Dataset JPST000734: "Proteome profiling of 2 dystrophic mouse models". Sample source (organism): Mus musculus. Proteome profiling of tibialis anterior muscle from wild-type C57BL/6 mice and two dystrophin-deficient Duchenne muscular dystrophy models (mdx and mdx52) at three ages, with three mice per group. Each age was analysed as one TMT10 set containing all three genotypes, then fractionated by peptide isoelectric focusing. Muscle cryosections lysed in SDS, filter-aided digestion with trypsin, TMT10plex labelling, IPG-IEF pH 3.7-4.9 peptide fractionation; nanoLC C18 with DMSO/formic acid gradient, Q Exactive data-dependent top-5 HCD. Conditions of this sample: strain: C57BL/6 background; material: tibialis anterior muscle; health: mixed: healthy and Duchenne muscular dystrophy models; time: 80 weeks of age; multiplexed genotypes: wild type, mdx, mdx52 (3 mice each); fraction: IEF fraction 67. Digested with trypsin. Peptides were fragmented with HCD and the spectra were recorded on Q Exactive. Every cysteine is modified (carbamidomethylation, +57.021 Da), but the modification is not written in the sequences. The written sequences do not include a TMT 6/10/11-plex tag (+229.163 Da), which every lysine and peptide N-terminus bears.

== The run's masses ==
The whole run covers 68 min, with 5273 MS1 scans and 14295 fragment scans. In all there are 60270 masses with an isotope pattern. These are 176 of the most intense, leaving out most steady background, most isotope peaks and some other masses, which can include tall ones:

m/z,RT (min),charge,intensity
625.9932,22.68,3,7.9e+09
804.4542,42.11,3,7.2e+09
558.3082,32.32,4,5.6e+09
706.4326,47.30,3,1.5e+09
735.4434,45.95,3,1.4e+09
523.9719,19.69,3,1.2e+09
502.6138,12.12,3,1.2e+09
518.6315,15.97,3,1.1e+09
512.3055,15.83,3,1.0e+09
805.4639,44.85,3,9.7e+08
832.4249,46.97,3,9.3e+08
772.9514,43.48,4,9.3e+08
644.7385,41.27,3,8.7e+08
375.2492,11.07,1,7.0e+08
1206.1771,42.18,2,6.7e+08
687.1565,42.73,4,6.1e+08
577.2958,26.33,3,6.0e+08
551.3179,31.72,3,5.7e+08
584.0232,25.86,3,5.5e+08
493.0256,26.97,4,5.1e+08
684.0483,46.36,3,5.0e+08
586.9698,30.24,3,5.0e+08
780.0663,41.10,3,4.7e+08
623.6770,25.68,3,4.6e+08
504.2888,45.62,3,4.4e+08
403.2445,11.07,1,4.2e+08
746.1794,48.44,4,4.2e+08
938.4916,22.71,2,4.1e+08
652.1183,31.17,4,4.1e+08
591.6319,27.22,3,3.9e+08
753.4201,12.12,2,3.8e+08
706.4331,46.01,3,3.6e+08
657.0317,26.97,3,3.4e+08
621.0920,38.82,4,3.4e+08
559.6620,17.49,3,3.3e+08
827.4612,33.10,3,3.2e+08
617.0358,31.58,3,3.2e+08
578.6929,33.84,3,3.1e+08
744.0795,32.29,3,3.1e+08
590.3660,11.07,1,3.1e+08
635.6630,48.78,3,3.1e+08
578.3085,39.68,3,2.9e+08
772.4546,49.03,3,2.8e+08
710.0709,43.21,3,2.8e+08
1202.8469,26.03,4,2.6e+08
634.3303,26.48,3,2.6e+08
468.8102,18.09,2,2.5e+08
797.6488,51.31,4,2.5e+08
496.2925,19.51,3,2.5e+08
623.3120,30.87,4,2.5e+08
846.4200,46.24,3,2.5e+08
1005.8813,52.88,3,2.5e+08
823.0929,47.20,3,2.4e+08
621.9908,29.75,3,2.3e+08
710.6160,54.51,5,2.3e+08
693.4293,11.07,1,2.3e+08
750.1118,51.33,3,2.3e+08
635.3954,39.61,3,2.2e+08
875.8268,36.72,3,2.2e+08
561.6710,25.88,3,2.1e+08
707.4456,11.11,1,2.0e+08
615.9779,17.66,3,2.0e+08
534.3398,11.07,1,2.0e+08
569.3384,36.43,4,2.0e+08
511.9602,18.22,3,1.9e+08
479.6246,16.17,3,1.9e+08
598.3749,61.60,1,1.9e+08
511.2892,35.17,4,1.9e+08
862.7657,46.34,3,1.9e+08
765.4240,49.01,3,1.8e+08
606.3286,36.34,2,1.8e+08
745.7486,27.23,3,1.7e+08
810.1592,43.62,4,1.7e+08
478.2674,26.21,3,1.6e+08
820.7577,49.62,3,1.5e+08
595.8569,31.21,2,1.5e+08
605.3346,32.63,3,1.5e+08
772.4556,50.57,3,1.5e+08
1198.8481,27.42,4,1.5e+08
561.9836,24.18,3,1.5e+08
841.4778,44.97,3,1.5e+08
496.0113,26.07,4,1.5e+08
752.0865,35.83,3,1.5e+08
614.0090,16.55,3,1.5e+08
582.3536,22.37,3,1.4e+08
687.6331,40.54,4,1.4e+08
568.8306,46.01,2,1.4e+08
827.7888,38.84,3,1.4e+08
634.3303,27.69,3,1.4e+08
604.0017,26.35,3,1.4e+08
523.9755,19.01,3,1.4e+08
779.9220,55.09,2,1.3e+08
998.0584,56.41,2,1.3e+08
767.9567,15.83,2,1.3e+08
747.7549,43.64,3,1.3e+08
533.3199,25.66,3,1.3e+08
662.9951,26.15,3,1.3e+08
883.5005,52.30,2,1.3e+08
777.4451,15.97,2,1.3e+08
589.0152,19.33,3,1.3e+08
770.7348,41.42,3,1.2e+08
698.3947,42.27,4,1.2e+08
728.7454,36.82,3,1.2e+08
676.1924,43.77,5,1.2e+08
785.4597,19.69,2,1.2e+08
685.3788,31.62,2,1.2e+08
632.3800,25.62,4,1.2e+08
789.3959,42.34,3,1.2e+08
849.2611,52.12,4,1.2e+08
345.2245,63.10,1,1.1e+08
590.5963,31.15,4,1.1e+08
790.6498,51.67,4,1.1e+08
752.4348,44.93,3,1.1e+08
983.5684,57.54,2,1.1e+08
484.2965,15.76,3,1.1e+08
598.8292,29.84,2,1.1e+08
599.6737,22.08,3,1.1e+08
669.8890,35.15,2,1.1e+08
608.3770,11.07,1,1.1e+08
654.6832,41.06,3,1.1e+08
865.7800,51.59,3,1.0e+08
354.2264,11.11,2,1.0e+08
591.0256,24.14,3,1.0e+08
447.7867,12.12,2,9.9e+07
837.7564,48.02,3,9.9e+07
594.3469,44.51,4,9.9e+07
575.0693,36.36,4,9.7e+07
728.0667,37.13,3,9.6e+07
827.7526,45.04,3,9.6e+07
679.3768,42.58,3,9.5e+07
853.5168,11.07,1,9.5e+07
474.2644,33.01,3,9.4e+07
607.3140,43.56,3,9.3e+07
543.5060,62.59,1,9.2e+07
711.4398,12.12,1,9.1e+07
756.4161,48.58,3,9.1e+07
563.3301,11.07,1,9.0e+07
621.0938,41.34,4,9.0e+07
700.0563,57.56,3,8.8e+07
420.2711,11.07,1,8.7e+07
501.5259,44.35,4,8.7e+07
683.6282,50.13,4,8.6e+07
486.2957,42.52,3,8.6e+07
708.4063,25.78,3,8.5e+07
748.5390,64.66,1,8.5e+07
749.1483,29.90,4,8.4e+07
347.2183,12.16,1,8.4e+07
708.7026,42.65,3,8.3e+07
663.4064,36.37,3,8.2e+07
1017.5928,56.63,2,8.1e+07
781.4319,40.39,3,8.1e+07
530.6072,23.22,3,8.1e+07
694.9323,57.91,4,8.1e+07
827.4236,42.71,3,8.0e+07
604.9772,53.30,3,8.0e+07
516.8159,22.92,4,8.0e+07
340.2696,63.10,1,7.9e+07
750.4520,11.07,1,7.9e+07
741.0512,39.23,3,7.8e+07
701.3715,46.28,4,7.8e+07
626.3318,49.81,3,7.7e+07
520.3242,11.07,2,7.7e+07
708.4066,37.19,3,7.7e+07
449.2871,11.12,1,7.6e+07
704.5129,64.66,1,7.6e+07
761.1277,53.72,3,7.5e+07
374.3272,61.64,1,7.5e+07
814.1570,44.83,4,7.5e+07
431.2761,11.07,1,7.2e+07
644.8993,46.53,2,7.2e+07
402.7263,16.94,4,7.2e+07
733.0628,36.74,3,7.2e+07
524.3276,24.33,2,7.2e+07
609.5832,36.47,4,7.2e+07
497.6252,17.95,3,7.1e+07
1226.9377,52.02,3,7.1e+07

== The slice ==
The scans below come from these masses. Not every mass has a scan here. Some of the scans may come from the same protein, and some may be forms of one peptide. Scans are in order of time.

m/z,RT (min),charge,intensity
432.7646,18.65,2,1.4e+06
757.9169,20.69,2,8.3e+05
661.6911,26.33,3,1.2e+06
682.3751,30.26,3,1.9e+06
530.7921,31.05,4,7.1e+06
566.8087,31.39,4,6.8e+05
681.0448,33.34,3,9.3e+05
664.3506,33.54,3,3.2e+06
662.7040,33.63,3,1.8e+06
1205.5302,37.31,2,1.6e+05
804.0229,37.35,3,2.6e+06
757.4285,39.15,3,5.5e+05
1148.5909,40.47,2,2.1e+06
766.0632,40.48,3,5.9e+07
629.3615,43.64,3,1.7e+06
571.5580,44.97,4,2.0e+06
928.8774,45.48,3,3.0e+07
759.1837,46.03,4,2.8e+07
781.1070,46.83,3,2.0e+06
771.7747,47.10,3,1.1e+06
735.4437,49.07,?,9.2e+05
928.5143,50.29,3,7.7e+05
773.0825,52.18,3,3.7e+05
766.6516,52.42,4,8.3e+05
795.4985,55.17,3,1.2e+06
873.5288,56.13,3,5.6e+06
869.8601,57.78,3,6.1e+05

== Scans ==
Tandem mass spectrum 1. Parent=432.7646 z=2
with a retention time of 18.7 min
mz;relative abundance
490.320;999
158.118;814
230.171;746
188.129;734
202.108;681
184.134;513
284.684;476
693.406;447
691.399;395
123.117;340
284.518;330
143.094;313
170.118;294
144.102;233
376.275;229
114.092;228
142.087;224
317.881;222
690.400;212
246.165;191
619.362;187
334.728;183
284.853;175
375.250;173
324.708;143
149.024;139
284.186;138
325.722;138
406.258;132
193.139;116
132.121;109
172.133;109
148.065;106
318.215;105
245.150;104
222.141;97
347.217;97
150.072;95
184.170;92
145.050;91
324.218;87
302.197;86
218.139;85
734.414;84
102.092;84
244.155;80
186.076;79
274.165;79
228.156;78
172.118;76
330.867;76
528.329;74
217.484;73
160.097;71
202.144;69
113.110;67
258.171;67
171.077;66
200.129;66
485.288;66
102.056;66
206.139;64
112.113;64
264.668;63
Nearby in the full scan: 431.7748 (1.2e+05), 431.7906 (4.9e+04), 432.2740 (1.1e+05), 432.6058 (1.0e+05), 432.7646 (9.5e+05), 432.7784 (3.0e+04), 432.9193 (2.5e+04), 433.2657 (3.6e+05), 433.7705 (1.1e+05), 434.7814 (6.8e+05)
Annotation: no assignments
First choice: no confident match

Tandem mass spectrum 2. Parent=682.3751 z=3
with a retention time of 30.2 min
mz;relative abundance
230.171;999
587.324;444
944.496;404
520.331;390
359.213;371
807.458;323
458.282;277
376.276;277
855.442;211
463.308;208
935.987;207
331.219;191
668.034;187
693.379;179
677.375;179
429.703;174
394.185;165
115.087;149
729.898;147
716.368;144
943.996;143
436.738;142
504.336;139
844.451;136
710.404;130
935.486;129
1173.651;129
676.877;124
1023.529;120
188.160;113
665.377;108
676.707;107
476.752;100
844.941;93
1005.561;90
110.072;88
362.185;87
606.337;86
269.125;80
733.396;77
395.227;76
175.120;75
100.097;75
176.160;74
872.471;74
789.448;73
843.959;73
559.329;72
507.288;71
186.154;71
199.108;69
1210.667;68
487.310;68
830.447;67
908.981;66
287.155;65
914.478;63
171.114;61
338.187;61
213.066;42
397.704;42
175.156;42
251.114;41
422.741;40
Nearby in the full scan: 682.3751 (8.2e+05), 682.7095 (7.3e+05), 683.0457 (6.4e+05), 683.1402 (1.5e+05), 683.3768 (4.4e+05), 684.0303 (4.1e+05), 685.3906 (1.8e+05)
Annotation: 376.28 = y1 +K; 463.31 = y2 +S; 520.33 = y3 +G; 710.40 = y4 +W(kyn); 807.46 = y5 +P; 1005.56 = y7 +PT; 1173.65 = y9 +PA; 665.38 = y10(2+) +R; 729.90 = y11(2+) +E; 843.96 = y13(2+) +VE; 359.21 = b1 +E; 458.28 = b2 +V; 587.32 = b3 +E; 716.37 = b4 +E; 872.47 = b5 +R; 436.74 = b5(2+); 693.38 = y4-NH3; 789.45 = y5-H2O; 395.23 = y5-H2O(2+); 855.44 = b5-NH3; 476.75 = b6-NH3(2+); 1023.53 = b7-NH3; 331.22 = a1; 559.33 = a3; 171.11 = internal PT-CO; 199.11 = internal PT; 230.17 = tag ion
First choice: EVEERPAPTPW(kyn)GSK 0.90
Protein: Actin-related protein 2/3 complex subunit 1B (Arpc1b, Q9WV32)

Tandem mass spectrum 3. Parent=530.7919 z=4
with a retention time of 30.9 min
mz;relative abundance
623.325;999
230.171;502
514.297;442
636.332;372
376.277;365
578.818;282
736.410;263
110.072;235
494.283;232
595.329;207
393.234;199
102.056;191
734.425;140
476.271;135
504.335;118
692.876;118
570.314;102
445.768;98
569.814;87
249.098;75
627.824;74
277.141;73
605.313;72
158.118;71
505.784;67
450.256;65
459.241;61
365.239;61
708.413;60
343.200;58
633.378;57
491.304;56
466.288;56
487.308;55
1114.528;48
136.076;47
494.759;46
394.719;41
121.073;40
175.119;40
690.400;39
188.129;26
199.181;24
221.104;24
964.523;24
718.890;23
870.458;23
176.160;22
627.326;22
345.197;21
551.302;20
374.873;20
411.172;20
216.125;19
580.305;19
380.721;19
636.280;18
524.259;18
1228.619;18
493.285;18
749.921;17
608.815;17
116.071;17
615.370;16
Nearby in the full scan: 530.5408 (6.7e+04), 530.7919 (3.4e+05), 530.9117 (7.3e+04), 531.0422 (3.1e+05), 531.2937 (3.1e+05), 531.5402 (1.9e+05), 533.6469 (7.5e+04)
Annotation: 376.28 = y1 +K; 504.34 = y2 +Q; 633.38 = y3 +E; 734.43 = y4 +T; 445.77 = y5(2+) +R; 514.30 = y6(2+) +H; 343.20 = y6(3+); 578.82 = y7(2+) +E; 636.33 = y8(2+) +D; 692.88 = y9(2+) +L; 393.23 = b1 +Y; 494.28 = b2 +T; 623.33 = b3 +E; 736.41 = b4 +L; 964.52 = b6 +LD; 487.31 = y2-NH3; 615.37 = y3-H2O; 505.78 = y6-NH3(2+); 569.81 = y7-H2O(2+); 627.33 = y8-H2O(2+); 627.82 = y8-NH3(2+); 476.27 = b2-H2O; 605.31 = b3-H2O; 365.24 = a1; 466.29 = a2; 595.33 = a3; 708.41 = a4; 524.26 = internal EHRT; 102.06 = immonium E; 110.07 = immonium H; 136.08 = immonium Y; 230.17 = tag ion; 570.31 = y7-H2O(2+) M+1
First choice: YTELLDEHRTEQK 0.99
Protein: Beta-taxilin (Txlnb, Q8VBT1)

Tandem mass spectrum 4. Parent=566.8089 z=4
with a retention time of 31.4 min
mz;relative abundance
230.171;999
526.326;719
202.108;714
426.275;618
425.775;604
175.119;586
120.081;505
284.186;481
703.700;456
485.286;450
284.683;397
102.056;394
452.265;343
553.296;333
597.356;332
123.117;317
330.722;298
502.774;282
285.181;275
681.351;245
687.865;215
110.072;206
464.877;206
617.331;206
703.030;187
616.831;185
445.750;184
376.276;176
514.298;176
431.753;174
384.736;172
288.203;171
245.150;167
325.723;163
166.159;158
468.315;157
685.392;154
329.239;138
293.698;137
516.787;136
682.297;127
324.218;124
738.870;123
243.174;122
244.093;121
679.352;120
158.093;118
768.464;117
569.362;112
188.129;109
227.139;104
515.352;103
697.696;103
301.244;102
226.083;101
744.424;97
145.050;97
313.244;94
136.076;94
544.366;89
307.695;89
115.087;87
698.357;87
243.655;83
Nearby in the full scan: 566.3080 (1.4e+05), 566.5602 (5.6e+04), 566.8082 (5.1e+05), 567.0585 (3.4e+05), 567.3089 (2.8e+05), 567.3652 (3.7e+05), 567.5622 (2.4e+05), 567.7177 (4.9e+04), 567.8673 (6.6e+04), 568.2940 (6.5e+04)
Annotation: 175.12 = y1 +R; 330.72 = y3(2+) +QK; 452.27 = y5(2+) +NE; 516.79 = y6(2+) +E; 687.87 = y9(2+) +NEV; 329.24 = b1 +V; 243.17 = b2(2+) +R; 307.70 = b3(2+) +E; 445.75 = b5(2+) +FE; 502.77 = b6(2+) +N; 616.83 = b8(2+) +EV; 681.35 = b9(2+) +E; 158.09 = y1-NH3; 515.35 = y2-NH3; 679.35 = y9-NH3(2+); 468.32 = b2-NH3; 597.36 = b3-NH3; 744.42 = b4-NH3; 301.24 = a1; 102.06 = immonium E; 120.08 = immonium F; 230.17 = tag ion; 617.33 = b8(2+) M+1
First choice: VREFENEVENEQKR 0.75

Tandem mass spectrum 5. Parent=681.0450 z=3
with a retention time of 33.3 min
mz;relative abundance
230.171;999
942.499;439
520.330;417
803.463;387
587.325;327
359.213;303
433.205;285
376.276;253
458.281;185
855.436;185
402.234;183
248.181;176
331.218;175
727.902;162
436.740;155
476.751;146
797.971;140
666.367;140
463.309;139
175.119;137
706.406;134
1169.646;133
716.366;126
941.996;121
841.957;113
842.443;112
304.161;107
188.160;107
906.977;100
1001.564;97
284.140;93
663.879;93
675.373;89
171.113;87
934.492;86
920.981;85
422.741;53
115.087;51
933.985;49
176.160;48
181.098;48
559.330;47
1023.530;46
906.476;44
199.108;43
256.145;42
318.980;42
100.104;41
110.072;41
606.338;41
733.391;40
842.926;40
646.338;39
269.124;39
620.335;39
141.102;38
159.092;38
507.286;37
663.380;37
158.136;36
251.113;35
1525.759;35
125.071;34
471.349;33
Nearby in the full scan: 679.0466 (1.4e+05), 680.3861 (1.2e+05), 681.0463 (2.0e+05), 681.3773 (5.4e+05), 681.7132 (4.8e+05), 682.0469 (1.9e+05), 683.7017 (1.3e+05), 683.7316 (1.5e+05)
Compared with scan 2, the neutral mass is about 3.99 Da lighter. Recurring here: that scan's b1, b2, b3, b4, b5(2+), y1, y2 and y3. Moved by the same mass, divided by the ion's charge: that scan's y4 to 706.41, y5 to 803.46, y7 to 1001.56, y9 to 1169.65, y10(2+) to 663.38.
Annotation: 376.28 = y1 +K; 463.31 = y2 +S; 520.33 = y3 +G; 706.41 = y4 +W; 803.46 = y5 +P; 402.23 = y5(2+); 1001.56 = y7 +PT; 1169.65 = y9 +PA; 663.38 = y10(2+) +R; 727.90 = y11(2+) +E; 841.96 = y13(2+) +VE; 359.21 = b1 +E; 458.28 = b2 +V; 587.33 = b3 +E; 716.37 = b4 +E; 436.74 = b5(2+) +R; 855.44 = b5-NH3; 476.75 = b6-NH3(2+); 1023.53 = b7-NH3; 331.22 = a1; 559.33 = a3; 675.37 = precursor-NH3(3+); 171.11 = internal PT-CO; 181.10 = internal PT-H2O; 199.11 = internal PT; 256.15 = internal PW-CO; 284.14 = internal PW; 159.09 = immonium W; 230.17 = tag ion
First choice: EVEERPAPTPWGSK 0.99
Protein: Actin-related protein 2/3 complex subunit 1B (Arpc1b, Q9WV32)

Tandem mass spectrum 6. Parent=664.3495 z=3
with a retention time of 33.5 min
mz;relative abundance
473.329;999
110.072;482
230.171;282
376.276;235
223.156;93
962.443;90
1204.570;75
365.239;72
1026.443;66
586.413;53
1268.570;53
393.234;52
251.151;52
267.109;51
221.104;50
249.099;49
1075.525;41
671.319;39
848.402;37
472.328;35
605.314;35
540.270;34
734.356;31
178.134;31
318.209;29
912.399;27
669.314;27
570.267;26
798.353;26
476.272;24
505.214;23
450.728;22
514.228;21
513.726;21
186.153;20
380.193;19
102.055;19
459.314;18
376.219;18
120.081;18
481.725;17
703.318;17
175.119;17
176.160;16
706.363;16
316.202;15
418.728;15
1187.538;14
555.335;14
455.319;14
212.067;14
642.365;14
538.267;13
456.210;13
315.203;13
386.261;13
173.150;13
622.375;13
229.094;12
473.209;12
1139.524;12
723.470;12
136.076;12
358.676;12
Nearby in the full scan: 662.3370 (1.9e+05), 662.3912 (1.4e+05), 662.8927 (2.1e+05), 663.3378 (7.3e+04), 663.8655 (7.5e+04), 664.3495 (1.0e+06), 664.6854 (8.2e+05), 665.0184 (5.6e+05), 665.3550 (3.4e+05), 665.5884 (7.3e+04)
Annotation: 376.28 = y1 +K; 473.33 = y2 +P; 586.41 = y3 +I; 723.47 = y4 +H; 393.23 = b1 +Y; 540.27 = b2 +M(ox); 669.31 = b3 +E; 798.35 = b4 +E; 912.40 = b5 +N; 1026.44 = b6 +N; 1139.52 = b7 +L; 1268.57 = b8 +E; 703.32 = b9(2+) +H; 455.32 = y2-H2O; 476.27 = b2-CH4SO; 605.31 = b3-CH4SO; 734.36 = b4-CH4SO; 848.40 = b5-CH4SO; 962.44 = b6-CH4SO; 1075.53 = b7-CH4SO; 1204.57 = b8-CH4SO; 365.24 = a1; 223.16 = internal HI-CO; 229.09 = internal NN; 249.10 = internal EH-H2O; 251.15 = internal HI; 267.11 = internal EH; 380.19 = internal LEH; 102.06 = immonium E; 110.07 = immonium H; 136.08 = immonium Y; 230.17 = tag ion
First choice: YM(ox)EENNLEHIPK 0.99
Protein: Oxysterol-binding protein-related protein 6 (Osbpl6, Q8BXR9)

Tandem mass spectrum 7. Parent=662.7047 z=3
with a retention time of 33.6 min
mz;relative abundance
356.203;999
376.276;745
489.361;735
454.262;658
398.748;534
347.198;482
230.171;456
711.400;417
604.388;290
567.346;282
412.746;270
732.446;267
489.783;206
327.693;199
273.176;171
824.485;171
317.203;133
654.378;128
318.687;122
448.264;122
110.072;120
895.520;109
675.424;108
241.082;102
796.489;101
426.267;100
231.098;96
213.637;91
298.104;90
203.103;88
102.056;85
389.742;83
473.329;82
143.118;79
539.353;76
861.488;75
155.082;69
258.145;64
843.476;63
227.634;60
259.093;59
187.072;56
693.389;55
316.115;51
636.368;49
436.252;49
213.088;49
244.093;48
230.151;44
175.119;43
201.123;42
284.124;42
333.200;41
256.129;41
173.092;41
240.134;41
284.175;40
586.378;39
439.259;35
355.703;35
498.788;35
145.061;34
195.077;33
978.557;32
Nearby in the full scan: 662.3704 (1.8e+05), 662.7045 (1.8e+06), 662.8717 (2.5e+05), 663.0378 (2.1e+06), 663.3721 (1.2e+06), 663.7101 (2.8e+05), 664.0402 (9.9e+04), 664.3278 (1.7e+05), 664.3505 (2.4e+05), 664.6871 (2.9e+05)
Annotation: 376.28 = y1 +K; 489.36 = y2 +L; 604.39 = y3 +D; 675.42 = y4 +A; 732.45 = y5 +G; 861.49 = y6 +E; 317.20 = b1 +S; 454.26 = b2 +H; 227.63 = b2(2+); 567.35 = b3 +I; 284.18 = b3(2+); 654.38 = b4 +S; 327.69 = b4(2+); 711.40 = b5 +G; 356.20 = b5(2+); 824.49 = b6 +I; 412.75 = b6(2+); 895.52 = b7 +A; 448.26 = b7(2+); 498.79 = b8(2+) +T; 586.38 = y3-H2O; 843.48 = y6-H2O; 436.25 = b2-H2O; 636.37 = b4-H2O; 318.69 = b4-H2O(2+); 693.39 = b5-H2O; 347.20 = b5-H2O(2+); 439.26 = b7-H2O(2+); 978.56 = b8-H2O; 489.78 = b8-H2O(2+); 426.27 = a2; 539.35 = a3; 796.49 = a6; 145.06 = internal SG; 155.08 = internal AT-H2O; 173.09 = internal AT; 187.07 = internal EG; 201.12 = internal IS; 203.10 = internal TE-CO; 213.09 = internal TE-H2O; 231.10 = internal TE; 240.13 = internal ISG-H2O; 241.08 = internal EE-H2O; 244.09 = internal GAD; 258.15 = internal ISG; 259.09 = internal EE; 298.10 = internal EEG-H2O; 316.12 = internal EEG; 102.06 = immonium E; 110.07 = immonium H; 230.17 = tag ion
First choice: SHISGIATEEGADLK 0.99
Protein: Microtubule-associated protein (Map4, A0A0G2JFH2)

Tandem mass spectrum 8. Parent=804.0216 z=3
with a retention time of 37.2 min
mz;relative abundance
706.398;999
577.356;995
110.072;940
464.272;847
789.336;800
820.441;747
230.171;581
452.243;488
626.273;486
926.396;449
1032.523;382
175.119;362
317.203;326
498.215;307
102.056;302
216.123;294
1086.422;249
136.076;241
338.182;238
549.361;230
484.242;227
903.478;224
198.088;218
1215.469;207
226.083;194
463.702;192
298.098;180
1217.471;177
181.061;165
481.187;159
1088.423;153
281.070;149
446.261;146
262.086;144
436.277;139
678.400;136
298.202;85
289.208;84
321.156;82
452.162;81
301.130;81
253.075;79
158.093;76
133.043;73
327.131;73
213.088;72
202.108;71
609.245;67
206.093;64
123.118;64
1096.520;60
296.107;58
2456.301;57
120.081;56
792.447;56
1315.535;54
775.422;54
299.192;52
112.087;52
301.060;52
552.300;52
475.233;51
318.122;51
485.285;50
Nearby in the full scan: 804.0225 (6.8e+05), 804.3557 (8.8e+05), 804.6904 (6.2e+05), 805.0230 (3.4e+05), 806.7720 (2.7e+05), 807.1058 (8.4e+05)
Annotation: 175.12 = y1 +R; 338.18 = y2 +Y; 498.22 = y3 +C; 626.27 = y4 +Q; 789.34 = y5 +Y; 926.40 = y6 +H; 463.70 = y6(2+); 1086.42 = y7 +C; 1215.47 = y8 +E; 317.20 = b1 +S; 464.27 = b2 +F; 577.36 = b3 +L; 706.40 = b4 +E; 820.44 = b5 +N; 1096.52 = b7 +M(ox)E; 158.09 = y1-NH3; 321.16 = y2-NH3; 481.19 = y3-NH3; 609.25 = y4-NH3; 446.26 = b2-H2O; 903.48 = b6-CH4SO; 1032.52 = b7-CH4SO; 289.21 = a1; 436.28 = a2; 549.36 = a3; 678.40 = a4; 792.45 = a5; 262.09 = internal NM(ox); 298.10 = internal CH; 301.13 = internal HY; 452.16 = internal YQC; 102.06 = immonium E; 110.07 = immonium H; 112.09 = immonium R-NH3; 120.08 = immonium F; 133.04 = immonium C(cam); 136.08 = immonium Y; 230.17 = tag ion
First choice: SFLENM(ox)EVECHYQCYR 0.99
Protein: Cytochrome c oxidase assembly factor 7 (Coa7, Q921H9)

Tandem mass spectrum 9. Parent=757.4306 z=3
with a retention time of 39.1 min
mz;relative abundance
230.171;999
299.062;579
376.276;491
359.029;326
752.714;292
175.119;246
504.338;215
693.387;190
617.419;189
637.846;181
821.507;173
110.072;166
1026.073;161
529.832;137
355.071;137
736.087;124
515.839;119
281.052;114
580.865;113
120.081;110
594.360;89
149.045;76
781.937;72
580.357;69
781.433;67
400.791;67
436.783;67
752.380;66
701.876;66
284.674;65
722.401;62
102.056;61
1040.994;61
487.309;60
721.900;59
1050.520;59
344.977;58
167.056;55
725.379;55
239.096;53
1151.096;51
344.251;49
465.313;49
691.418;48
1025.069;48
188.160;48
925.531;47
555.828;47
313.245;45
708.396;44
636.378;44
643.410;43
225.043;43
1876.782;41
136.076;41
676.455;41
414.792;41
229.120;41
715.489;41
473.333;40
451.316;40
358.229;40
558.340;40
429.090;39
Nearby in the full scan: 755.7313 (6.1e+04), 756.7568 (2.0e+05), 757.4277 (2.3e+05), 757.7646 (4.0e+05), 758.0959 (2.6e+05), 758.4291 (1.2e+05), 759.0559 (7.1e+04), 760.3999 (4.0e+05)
Annotation: 376.28 = y1 +K; 504.34 = y2 +Q; 617.42 = y3 +L; 821.51 = y5 +GF; 358.23 = b1 +Q; 715.49 = b2 +K; 414.79 = b3(2+) +I; 465.31 = b4(2+) +T; 529.83 = b5(2+) +E; 594.36 = b6(2+) +E; 725.38 = b8(2+) +M(ox)D; 487.31 = y2-NH3; 102.06 = immonium E; 120.08 = immonium F; 230.17 = tag ion
First choice: QKITEEM(ox)DGFLQK 0.99
Protein: Phosphomannomutase 2 (Pmm2, Q9Z2M7)

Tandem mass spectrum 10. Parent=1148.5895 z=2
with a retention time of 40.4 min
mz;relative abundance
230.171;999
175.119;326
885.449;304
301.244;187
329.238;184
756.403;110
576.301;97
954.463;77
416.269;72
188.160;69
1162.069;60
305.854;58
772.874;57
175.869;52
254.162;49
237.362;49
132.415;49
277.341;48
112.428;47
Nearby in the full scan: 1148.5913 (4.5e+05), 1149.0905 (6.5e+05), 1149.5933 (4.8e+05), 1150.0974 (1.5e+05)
Annotation: 175.12 = y1 +R; 756.40 = y6; 885.45 = y7 +E; 329.24 = b1 +V; 416.27 = b2 +S; 576.30 = b3 +C; 954.46 = b12(2+); 301.24 = a1; 230.17 = tag ion
First choice: VSCAYKEDEGFYTIR 0.99
Protein: Myomesin-3 (Myom3, A2ABU4)

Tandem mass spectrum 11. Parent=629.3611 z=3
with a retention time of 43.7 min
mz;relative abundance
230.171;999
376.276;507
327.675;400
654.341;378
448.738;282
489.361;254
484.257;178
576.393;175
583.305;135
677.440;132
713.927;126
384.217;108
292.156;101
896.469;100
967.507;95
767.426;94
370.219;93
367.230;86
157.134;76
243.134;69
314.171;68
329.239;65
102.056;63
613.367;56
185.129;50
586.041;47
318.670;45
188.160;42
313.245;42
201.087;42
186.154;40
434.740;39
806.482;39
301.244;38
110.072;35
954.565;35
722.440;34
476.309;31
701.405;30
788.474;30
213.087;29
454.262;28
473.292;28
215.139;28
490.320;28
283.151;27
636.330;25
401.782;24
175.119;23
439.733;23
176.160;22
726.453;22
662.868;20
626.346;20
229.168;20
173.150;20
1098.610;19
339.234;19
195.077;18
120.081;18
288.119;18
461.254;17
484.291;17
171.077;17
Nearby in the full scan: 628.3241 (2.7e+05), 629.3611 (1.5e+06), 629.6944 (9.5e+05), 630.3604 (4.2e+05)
Annotation: 376.28 = y1 +K; 489.36 = y2 +I; 576.39 = y3 +S; 677.44 = y4 +T; 806.48 = y5 +E; 367.23 = b1 +H; 454.26 = b2 +S; 583.31 = b3 +E; 292.16 = b3(2+); 654.34 = b4 +A; 327.68 = b4(2+); 767.43 = b5 +L; 384.22 = b5(2+); 896.47 = b6 +E; 448.74 = b6(2+); 967.51 = b7 +A; 484.26 = b7(2+); 788.47 = y5-H2O; 283.15 = b3-H2O(2+); 636.33 = b4-H2O; 318.67 = b4-H2O(2+); 439.73 = b6-H2O(2+); 339.23 = a1; 626.35 = a4; 157.13 = internal AL-CO; 185.13 = internal AL; 201.09 = internal EA; 215.14 = internal LE-CO; 243.13 = internal LE; 288.12 = internal SEA; 314.17 = internal EAL; 102.06 = immonium E; 110.07 = immonium H; 230.17 = tag ion
First choice: HSEALEALETSIK 0.99
Protein: FERM, ARHGEF and pleckstrin domain-containing protein 1 (Farp1, F8VPU2)

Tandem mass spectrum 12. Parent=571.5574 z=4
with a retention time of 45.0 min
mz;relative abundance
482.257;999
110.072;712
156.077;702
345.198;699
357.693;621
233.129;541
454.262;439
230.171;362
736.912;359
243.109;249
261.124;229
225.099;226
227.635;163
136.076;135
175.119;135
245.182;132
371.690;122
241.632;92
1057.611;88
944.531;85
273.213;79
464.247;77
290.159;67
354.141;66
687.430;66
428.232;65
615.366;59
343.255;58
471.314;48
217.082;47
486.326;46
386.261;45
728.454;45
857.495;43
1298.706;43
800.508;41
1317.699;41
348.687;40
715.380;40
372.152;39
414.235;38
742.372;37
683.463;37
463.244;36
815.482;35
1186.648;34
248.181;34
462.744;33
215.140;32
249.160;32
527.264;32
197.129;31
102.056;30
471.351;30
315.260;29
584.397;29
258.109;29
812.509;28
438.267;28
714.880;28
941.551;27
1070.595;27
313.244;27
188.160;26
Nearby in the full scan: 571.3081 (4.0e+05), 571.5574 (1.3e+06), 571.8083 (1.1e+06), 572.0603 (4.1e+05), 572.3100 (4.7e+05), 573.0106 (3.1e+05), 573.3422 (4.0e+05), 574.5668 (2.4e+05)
Annotation: 156.08 = y1 +H; 243.11 = y2 +S; 372.15 = y3 +E; 714.88 = y10(2+); 345.20 = b1 +D; 482.26 = b2 +H; 241.63 = b2(2+); 290.16 = b3(2+) +P; 742.37 = b4 +Y; 371.69 = b4(2+); 428.23 = b5(2+) +I; 225.10 = y2-H2O; 354.14 = y3-H2O; 464.25 = b2-H2O; 462.74 = b6-H2O(2+); 527.26 = b7-H2O(2+); 454.26 = a2; 217.08 = internal SE; 233.13 = internal PY-CO; 258.11 = internal QE; 261.12 = internal PY; 471.35 = internal IK; 486.33 = internal KQ; 615.37 = internal KQE; 728.45 = internal EIKQ; 102.06 = immonium E; 110.07 = immonium H; 136.08 = immonium Y; 230.17 = tag ion; 463.24 = b6-H2O(2+) M+1; 715.38 = y10(2+) M+1
First choice: DHPYISEIKQEIESH 0.99
Protein: N-lysine methyltransferase SMYD2 (Smyd2, Q8R5A0)

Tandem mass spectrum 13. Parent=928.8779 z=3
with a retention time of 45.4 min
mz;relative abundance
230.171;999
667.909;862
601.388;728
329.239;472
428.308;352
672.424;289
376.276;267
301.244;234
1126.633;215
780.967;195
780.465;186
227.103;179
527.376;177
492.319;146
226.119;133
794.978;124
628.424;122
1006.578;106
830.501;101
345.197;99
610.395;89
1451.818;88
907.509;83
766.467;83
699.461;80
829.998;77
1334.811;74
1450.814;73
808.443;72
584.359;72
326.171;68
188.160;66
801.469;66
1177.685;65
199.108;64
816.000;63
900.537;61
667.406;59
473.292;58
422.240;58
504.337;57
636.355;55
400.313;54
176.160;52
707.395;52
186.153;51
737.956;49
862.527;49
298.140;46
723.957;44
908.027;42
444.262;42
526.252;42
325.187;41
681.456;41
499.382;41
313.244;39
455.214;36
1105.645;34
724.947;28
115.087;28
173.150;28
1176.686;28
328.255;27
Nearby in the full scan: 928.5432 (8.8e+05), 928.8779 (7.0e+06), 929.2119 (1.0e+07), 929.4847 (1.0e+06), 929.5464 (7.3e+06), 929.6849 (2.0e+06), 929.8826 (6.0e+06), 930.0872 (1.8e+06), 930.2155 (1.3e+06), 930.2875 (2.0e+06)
Annotation: 376.28 = y1 +K; 504.34 = y2 +Q; 601.39 = y3 +P; 672.42 = y4 +A; 801.47 = y5 +E; 900.54 = y6 +V; 1126.63 = y8 +PE; 1450.81 = y11 +PQV; 329.24 = b1 +V; 428.31 = b2 +V; 527.38 = b3 +V; 628.42 = b4 +T; 699.46 = b5 +A; 862.53 = b6 +Y; 610.40 = b7(2+) +K; 1334.81 = b8 +D; 667.91 = b8(2+); 780.47 = b10(2+) +PQ; 830.00 = b11(2+) +V; 584.36 = y3-NH3; 681.46 = b5-H2O; 301.24 = a1; 400.31 = a2; 499.38 = a3; 199.11 = internal PE-CO; 226.12 = internal PQ; 227.10 = internal PE; 298.14 = internal EAP; 325.19 = internal PQV; 326.17 = internal VPE; 422.24 = internal PQVP; 455.21 = internal PEVE; 473.29 = internal KD; 526.25 = internal PEVEA; 636.36 = internal YKD; 707.40 = internal AYKD; 230.17 = tag ion; 780.97 = b10(2+) M+1; 830.50 = b11(2+) M+1; 1451.82 = y11 M+1
First choice: VVVTAYKDPQVPEVEAPQK 0.99
Protein: Microtubule-associated protein (Map4, A0A0G2JFH2)

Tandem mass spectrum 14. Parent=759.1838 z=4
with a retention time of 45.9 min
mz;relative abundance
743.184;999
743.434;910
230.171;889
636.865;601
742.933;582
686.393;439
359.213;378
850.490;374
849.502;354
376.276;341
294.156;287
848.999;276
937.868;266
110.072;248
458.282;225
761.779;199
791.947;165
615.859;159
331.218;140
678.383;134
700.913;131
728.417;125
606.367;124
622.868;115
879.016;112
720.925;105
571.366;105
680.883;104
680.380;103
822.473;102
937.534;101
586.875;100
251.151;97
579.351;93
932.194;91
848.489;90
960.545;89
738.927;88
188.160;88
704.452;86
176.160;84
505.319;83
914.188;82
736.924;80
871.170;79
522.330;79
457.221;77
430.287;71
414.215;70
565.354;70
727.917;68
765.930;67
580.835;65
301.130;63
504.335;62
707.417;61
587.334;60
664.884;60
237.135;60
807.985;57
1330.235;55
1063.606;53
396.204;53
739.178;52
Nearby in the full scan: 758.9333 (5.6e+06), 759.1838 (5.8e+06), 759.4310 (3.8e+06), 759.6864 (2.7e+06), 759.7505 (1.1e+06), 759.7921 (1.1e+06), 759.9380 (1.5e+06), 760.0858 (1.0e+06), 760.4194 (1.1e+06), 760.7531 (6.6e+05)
Annotation: 376.28 = y1 +K; 505.32 = y2 +E; 606.37 = y3 +T; 850.49 = y5 +PF; 580.84 = y8(2+) +GPR; 359.21 = b1 +E; 458.28 = b2 +V; 571.37 = b3 +L; 686.39 = b4 +D; 522.33 = b5(2+) +K; 579.35 = b6(2+) +N; 636.87 = b7(2+) +D; 728.42 = b15(3+); 331.22 = a1; 430.29 = a2; 742.93 = precursor-CH4SO(4+); 587.33 = internal DKN; 230.17 = tag ion; 743.18 = precursor-CH4SO(4+) M+1; 743.43 = precursor-CH4SO(4+) M+2
First choice: EVLDKNDM(ox)VQLLGPRPFTEK selected as M+1 0.95
Protein: Mitochondrial inner membrane m-AAA protease component AFG3L2 (Afg3l2, Q8JZQ2)

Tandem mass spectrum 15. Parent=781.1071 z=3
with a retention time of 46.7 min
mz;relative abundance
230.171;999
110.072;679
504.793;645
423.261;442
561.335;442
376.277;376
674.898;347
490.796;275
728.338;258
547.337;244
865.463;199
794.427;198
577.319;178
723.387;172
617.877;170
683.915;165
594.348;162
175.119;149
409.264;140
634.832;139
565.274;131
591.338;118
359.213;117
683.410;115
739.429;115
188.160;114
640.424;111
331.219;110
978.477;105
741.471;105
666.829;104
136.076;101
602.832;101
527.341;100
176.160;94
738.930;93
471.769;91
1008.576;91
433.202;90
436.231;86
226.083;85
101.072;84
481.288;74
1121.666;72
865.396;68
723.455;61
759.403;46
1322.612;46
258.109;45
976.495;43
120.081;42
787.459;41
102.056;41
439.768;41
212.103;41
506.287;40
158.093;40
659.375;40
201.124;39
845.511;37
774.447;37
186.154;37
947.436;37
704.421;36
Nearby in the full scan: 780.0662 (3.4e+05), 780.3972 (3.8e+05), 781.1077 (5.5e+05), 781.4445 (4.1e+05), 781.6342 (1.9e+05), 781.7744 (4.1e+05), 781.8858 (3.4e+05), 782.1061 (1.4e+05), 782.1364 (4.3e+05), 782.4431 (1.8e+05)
Annotation: 376.28 = y1 +K; 594.35 = y2 +W(diox); 723.39 = y3 +E; 794.43 = y4 +A; 865.46 = y5 +A; 359.21 = b1 +E; 845.51 = b3 +KE; 423.26 = b3(2+); 1008.58 = b4 +Y; 504.79 = b4(2+); 1121.67 = b5 +L; 561.34 = b5(2+); 617.88 = b6(2+) +L; 674.90 = b7(2+) +N; 738.93 = b8(2+) +Q; 774.45 = b9(2+) +A; 577.32 = y2-NH3; 976.50 = y6-NH3; 331.22 = a1; 101.07 = immonium Q; 102.06 = immonium E; 136.08 = immonium Y; 230.17 = tag ion; 739.43 = b8(2+) M+1
First choice: EKEYLLNQAAEW(diox)K 0.90
Protein: Beta-taxilin (Txlnb, Q8VBT1)

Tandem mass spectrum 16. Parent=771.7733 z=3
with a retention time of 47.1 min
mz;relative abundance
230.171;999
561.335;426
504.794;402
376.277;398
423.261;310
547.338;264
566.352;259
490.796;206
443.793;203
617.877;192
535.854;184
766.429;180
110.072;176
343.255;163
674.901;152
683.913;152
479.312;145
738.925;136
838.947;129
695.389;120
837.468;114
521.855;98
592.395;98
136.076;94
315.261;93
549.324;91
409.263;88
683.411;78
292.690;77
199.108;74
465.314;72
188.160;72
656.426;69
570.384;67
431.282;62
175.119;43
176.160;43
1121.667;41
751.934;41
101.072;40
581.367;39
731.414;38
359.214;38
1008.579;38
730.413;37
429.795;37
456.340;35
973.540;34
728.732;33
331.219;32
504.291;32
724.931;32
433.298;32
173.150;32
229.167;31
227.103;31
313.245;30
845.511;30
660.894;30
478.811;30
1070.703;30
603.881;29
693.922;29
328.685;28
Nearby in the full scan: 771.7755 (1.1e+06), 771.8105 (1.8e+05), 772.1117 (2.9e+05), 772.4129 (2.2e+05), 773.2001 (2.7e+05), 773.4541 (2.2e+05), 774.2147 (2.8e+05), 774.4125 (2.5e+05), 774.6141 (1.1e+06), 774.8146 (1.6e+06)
Compared with scan 15, this peptide measures about 28.00 Da lighter. Recurring here: scan 15's b4, b4(2+), b5, b5(2+), b6(2+), b7(2+), b8(2+) and y1. Moved by the same mass: scan 15's y2 to 566.35, y3 to 695.39, y4 to 766.43, y5 to 837.47.
Annotation: 376.28 = y1 +K; 566.35 = y2 +W(kyn); 695.39 = y3 +E; 766.43 = y4 +A; 837.47 = y5 +A; 359.21 = b1 +E; 845.51 = b3 +KE; 423.26 = b3(2+); 1008.58 = b4 +Y; 504.79 = b4(2+); 1121.67 = b5 +L; 561.34 = b5(2+); 617.88 = b6(2+) +L; 674.90 = b7(2+) +N; 738.93 = b8(2+) +Q; 549.32 = y2-NH3; 730.41 = b8-NH3(2+); 331.22 = a1; 101.07 = immonium Q; 136.08 = immonium Y; 230.17 = tag ion
First choice: EKEYLLNQAAEW(kyn)K 0.90
Protein: Beta-taxilin (Txlnb, Q8VBT1)

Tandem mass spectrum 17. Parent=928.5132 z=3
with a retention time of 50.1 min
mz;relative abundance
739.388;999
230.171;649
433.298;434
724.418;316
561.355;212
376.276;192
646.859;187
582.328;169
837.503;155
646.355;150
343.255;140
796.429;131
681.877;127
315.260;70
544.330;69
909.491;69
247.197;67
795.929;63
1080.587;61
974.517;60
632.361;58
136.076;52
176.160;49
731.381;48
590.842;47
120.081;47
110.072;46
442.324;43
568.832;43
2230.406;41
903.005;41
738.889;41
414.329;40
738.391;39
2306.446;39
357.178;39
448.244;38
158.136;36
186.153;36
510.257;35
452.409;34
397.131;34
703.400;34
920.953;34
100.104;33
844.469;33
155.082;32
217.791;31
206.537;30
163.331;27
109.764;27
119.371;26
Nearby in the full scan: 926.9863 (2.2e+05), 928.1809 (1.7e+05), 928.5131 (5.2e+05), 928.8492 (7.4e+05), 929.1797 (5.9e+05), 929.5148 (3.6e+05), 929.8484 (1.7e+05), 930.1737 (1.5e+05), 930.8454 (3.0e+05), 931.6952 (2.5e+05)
Annotation: 376.28 = y1 +K; 433.30 = y2 +G; 561.36 = y3 +Q; 724.42 = y4 +Y; 837.50 = y5 +L; 1080.59 = y7 +NE; 448.24 = b1 +W(diox); 582.33 = b5(2+); 646.36 = b6(2+) +Q; 681.88 = b7(2+) +A; 739.39 = b8(2+) +D; 795.93 = b9(2+) +L; 909.49 = b11(2+) +IN; 544.33 = y3-NH3; 357.18 = internal INE; 136.08 = immonium Y; 230.17 = tag ion; 646.86 = b6(2+) M+1
First choice: W(diox)KQTEQADLINELYQGK 0.90
Protein: Ubiquitin carboxyl-terminal hydrolase 47 (Usp47, Q8BY87)

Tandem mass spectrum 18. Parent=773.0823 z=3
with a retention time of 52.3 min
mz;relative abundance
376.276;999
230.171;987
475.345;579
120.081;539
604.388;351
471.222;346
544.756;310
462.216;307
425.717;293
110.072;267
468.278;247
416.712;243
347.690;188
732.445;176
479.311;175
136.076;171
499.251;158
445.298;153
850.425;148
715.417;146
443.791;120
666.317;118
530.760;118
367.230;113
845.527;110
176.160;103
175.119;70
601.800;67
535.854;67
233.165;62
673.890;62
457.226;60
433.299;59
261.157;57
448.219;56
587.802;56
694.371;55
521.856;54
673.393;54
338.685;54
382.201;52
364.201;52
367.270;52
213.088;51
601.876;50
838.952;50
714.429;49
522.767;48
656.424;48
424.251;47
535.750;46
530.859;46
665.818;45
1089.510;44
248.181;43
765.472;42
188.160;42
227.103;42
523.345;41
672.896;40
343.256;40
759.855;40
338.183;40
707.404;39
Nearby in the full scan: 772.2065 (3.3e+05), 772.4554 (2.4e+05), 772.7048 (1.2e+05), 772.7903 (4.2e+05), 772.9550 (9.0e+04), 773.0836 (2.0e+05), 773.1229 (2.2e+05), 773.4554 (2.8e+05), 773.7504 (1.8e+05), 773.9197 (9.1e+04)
Annotation: 376.28 = y1 +K; 475.35 = y2 +V; 604.39 = y3 +E; 732.45 = y4 +Q; 845.53 = y5 +I; 367.23 = b1 +H; 468.28 = b2 +T; 694.37 = b4 +PE; 347.69 = b4(2+); 471.22 = b6(2+) +SC; 544.76 = b7(2+) +F; 665.82 = b9(2+) +IE; 714.43 = y4-H2O; 715.42 = y4-NH3; 338.69 = b4-H2O(2+); 382.20 = b5-H2O(2+); 462.22 = b6-H2O(2+); 535.75 = b7-H2O(2+); 227.10 = internal PE; 110.07 = immonium H; 120.08 = immonium F; 230.17 = tag ion
First choice: HTPESCFIEAAIQEVK 0.99
Protein: E3 ubiquitin-protein ligase RNF10 (Rnf10, Q3UIW5)

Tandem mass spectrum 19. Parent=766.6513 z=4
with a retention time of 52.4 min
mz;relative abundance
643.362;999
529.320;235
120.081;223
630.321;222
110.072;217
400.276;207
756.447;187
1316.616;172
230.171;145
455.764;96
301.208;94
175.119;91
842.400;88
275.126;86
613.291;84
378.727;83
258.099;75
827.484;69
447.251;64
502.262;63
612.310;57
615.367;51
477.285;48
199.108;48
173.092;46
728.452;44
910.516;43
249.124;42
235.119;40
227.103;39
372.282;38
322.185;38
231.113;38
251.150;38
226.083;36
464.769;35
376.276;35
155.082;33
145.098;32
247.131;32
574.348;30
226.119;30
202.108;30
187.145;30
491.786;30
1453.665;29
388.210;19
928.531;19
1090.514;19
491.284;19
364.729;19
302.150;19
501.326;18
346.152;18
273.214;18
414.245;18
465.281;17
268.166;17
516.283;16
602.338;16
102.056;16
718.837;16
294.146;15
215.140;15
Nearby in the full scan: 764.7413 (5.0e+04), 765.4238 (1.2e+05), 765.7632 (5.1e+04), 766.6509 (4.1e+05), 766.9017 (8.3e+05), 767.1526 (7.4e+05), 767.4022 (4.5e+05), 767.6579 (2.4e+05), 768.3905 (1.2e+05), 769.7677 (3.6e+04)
Annotation: 175.12 = y1 +R; 502.26 = y4 +PTE; 630.32 = y5 +Q; 842.40 = y7 +PD; 1090.51 = y9 +FT; 1316.62 = y11 +PE; 1453.67 = y12 +H; 301.21 = b1 +A; 400.28 = b2 +V; 529.32 = b3 +E; 643.36 = b4 +N; 756.45 = b5 +L; 827.48 = b6 +A; 928.53 = b7 +T; 612.31 = y5-H2O; 613.29 = y5-NH3; 910.52 = b7-H2O; 273.21 = a1; 372.28 = a2; 501.33 = a3; 615.37 = a4; 728.45 = a5; 145.10 = internal AT-CO; 155.08 = internal AT-H2O; 173.09 = internal AT; 187.15 = internal TI-CO; 199.11 = internal TP; 215.14 = internal TI; 226.12 = internal QP; 227.10 = internal PE; 231.11 = internal FT-H2O; 235.12 = internal HP; 247.13 = internal HH-CO; 249.12 = internal FT; 251.15 = internal LH; 275.13 = internal HH; 388.21 = internal LHH; 465.28 = internal TILH; 102.06 = immonium E; 110.07 = immonium H; 120.08 = immonium F; 230.17 = tag ion
First choice: AVENLATAFTILHHPEFTPDQPTER 0.99
Protein: Beta-taxilin (Txlnb, Q8VBT1)

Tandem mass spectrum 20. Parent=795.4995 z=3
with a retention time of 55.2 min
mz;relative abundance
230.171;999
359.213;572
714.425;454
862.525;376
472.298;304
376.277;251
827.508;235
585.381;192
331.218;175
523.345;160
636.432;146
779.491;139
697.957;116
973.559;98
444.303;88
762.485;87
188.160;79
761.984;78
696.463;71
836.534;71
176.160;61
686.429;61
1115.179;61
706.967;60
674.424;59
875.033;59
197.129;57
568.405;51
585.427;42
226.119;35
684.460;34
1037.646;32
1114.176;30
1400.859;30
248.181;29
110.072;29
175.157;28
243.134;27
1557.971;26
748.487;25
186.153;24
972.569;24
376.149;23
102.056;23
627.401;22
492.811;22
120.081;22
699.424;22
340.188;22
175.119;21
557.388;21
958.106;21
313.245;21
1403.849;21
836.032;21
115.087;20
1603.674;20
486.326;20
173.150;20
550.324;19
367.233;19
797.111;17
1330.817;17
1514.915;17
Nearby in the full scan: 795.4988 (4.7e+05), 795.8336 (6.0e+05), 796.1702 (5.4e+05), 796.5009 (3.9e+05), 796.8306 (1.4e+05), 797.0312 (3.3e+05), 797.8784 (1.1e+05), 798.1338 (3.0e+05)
Annotation: 376.28 = y1 +K; 523.35 = y2 +F; 636.43 = y3 +L; 862.53 = y5 +PE; 674.42 = y7(2+) +KQ; 1557.97 = y9 +PL; 779.49 = y9(2+); 836.03 = y10(2+) +L; 359.21 = b1 +E; 472.30 = b2 +I; 585.38 = b3 +I; 714.43 = b4 +E; 827.51 = b5 +L; 1037.65 = b7 +PL; 697.96 = b8(2+) +K; 761.98 = b9(2+) +Q; 875.03 = b11(2+) +PE; 972.57 = y6-H2O; 973.56 = y6-NH3; 1330.82 = y7-NH3; 331.22 = a1; 444.30 = a2; 557.39 = a3; 686.43 = a4; 226.12 = internal QP; 243.13 = internal IE; 340.19 = internal ELP; 486.33 = internal KQ; 568.41 = internal PLK; 696.46 = internal PLKQ; 102.06 = immonium E; 120.08 = immonium F; 230.17 = tag ion; 762.49 = b9(2+) M+1
First choice: EIIELPLKQPELFK 0.99
Protein: ATPase family gene 2 protein homolog A (Afg2a, Q3UMC0)

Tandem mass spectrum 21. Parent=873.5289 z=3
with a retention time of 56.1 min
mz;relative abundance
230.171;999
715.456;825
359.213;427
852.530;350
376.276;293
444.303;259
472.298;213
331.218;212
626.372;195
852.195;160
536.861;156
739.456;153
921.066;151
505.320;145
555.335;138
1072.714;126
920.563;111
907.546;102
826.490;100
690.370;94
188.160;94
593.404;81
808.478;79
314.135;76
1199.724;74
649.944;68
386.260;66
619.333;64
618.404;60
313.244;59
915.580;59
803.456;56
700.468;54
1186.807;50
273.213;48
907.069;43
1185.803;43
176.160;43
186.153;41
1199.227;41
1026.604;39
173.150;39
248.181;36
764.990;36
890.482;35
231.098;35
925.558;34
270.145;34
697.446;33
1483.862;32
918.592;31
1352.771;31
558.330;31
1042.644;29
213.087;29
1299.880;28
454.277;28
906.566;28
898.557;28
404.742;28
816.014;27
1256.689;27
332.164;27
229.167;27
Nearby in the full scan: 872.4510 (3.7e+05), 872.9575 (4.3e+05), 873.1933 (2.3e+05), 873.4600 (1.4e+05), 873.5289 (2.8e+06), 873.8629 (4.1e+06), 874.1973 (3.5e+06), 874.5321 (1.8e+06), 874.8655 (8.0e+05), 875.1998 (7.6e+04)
Annotation: 376.28 = y1 +K; 505.32 = y2 +E; 618.40 = y3 +L; 715.46 = y4 +P; 1072.71 = y5 +K; 536.86 = y5(2+); 1185.80 = y6 +I; 593.40 = y6(2+); 649.94 = y7(2+) +L; 700.47 = y8(2+) +T; 764.99 = y9(2+) +E; 359.21 = b1 +E; 472.30 = b2 +I; 619.33 = b3 +M(ox); 690.37 = b4 +A; 803.46 = b5 +L; 890.48 = b6 +S; 697.45 = y4-H2O; 555.34 = b3-CH4SO; 626.37 = b4-CH4SO; 739.46 = b5-CH4SO; 826.49 = b6-CH4SO; 925.56 = b7-CH4SO; 1026.60 = b8-CH4SO; 1256.69 = b10-CH4SO; 331.22 = a1; 444.30 = a2; 852.20 = precursor-CH4SO(3+); 213.09 = internal TE-H2O; 231.10 = internal TE; 332.16 = internal IM(ox)A; 230.17 = tag ion; 852.53 = precursor-CH4SO(3+) M+1; 1186.81 = y6 M+1
First choice: EIM(ox)ALSVTETLIKPLEK 0.99
Protein: Rho GTPase-activating protein 10 (Arhgap10, Q6Y5D8)

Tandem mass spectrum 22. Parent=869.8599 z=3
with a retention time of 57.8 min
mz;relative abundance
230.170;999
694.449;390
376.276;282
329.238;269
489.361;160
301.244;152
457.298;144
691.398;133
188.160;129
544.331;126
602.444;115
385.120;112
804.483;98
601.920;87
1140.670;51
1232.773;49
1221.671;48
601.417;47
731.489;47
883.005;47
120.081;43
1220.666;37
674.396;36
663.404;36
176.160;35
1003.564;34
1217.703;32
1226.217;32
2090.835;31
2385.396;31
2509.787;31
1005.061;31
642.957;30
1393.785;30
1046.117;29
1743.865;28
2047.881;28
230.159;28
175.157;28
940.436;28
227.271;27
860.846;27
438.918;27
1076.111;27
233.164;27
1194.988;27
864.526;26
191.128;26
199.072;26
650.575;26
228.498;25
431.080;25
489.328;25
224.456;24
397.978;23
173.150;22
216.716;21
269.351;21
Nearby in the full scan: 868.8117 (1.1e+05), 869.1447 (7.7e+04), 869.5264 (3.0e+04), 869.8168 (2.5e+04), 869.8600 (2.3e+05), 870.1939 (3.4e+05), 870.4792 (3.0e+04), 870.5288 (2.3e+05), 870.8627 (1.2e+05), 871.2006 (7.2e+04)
Annotation: 376.28 = y1 +K; 489.36 = y2 +L; 602.44 = y3 +L; 731.49 = y4 +E; 601.42 = y6(2+) +KL; 694.45 = y8(2+) +GE; 329.24 = b1 +V; 457.30 = b2 +Q; 544.33 = b3 +S; 691.40 = b4 +F; 804.48 = b5 +L; 1220.67 = b9; 1003.56 = b14(2+); 301.24 = a1; 663.40 = a4; 120.08 = immonium F; 230.17 = tag ion; 1221.67 = b9 M+1
First choice: VQSFLTSLDGEKLELLK 0.99
Protein: Protein Noxp20 (Fam114a1, Q9D281)

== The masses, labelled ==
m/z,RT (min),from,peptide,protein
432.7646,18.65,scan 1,unlabelled,-
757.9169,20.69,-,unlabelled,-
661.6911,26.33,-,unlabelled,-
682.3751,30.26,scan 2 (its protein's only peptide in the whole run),EVEERPAPTPW(kyn)GSK,Arpc1b (rests on one peptide)
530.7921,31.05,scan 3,YTELLDEHRTEQK,Txlnb
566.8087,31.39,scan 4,VREFENEVENEQKR (uncertain),-
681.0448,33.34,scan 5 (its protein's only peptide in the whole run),EVEERPAPTPWGSK,Arpc1b (rests on one peptide)
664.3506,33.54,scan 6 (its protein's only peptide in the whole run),YM(ox)EENNLEHIPK,Osbpl6 (rests on one peptide)
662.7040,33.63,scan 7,SHISGIATEEGADLK,Map4
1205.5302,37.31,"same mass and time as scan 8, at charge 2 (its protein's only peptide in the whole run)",SFLENM(ox)EVECHYQCYR,Coa7 (rests on one peptide)
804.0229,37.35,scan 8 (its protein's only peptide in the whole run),SFLENM(ox)EVECHYQCYR,Coa7 (rests on one peptide)
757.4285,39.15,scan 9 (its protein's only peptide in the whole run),QKITEEM(ox)DGFLQK,Pmm2 (rests on one peptide)
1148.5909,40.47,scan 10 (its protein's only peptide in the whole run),VSCAYKEDEGFYTIR,Myom3 (rests on one peptide)
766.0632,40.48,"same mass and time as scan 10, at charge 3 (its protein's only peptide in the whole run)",VSCAYKEDEGFYTIR,Myom3 (rests on one peptide)
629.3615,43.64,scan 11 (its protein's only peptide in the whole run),HSEALEALETSIK,Farp1 (rests on one peptide)
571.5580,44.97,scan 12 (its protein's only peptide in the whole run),DHPYISEIKQEIESH,Smyd2 (rests on one peptide)
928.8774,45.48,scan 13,VVVTAYKDPQVPEVEAPQK,Map4
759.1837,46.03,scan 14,EVLDKNDM(ox)VQLLGPRPFTEK selected as M+1,Afg3l2
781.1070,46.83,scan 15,EKEYLLNQAAEW(diox)K,Txlnb
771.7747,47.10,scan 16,EKEYLLNQAAEW(kyn)K,Txlnb
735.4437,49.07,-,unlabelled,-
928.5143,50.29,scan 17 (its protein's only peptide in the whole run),W(diox)KQTEQADLINELYQGK,Usp47 (rests on one peptide)
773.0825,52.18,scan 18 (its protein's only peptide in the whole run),HTPESCFIEAAIQEVK,Rnf10 (rests on one peptide)
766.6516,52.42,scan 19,AVENLATAFTILHHPEFTPDQPTER,Txlnb
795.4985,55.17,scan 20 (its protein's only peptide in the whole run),EIIELPLKQPELFK,Afg2a (rests on one peptide)
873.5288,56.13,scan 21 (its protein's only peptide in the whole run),EIM(ox)ALSVTETLIKPLEK,Arhgap10 (rests on one peptide)
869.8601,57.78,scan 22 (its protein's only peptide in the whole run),VQSFLTSLDGEKLELLK,Fam114a1 (rests on one peptide)

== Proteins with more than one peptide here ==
- Scans 3, 15, 16 and 19: 3 peptides of Beta-taxilin (Txlnb, Q8VBT1). These scans cover residues 172-184, 334-346 and 502-526 of its 685 residues.
- Scans 7 and 13: 2 peptides of Microtubule-associated protein (Map4, A0A0G2JFH2). These scans cover residues 603-617 and 1022-1040 of its 1441 residues.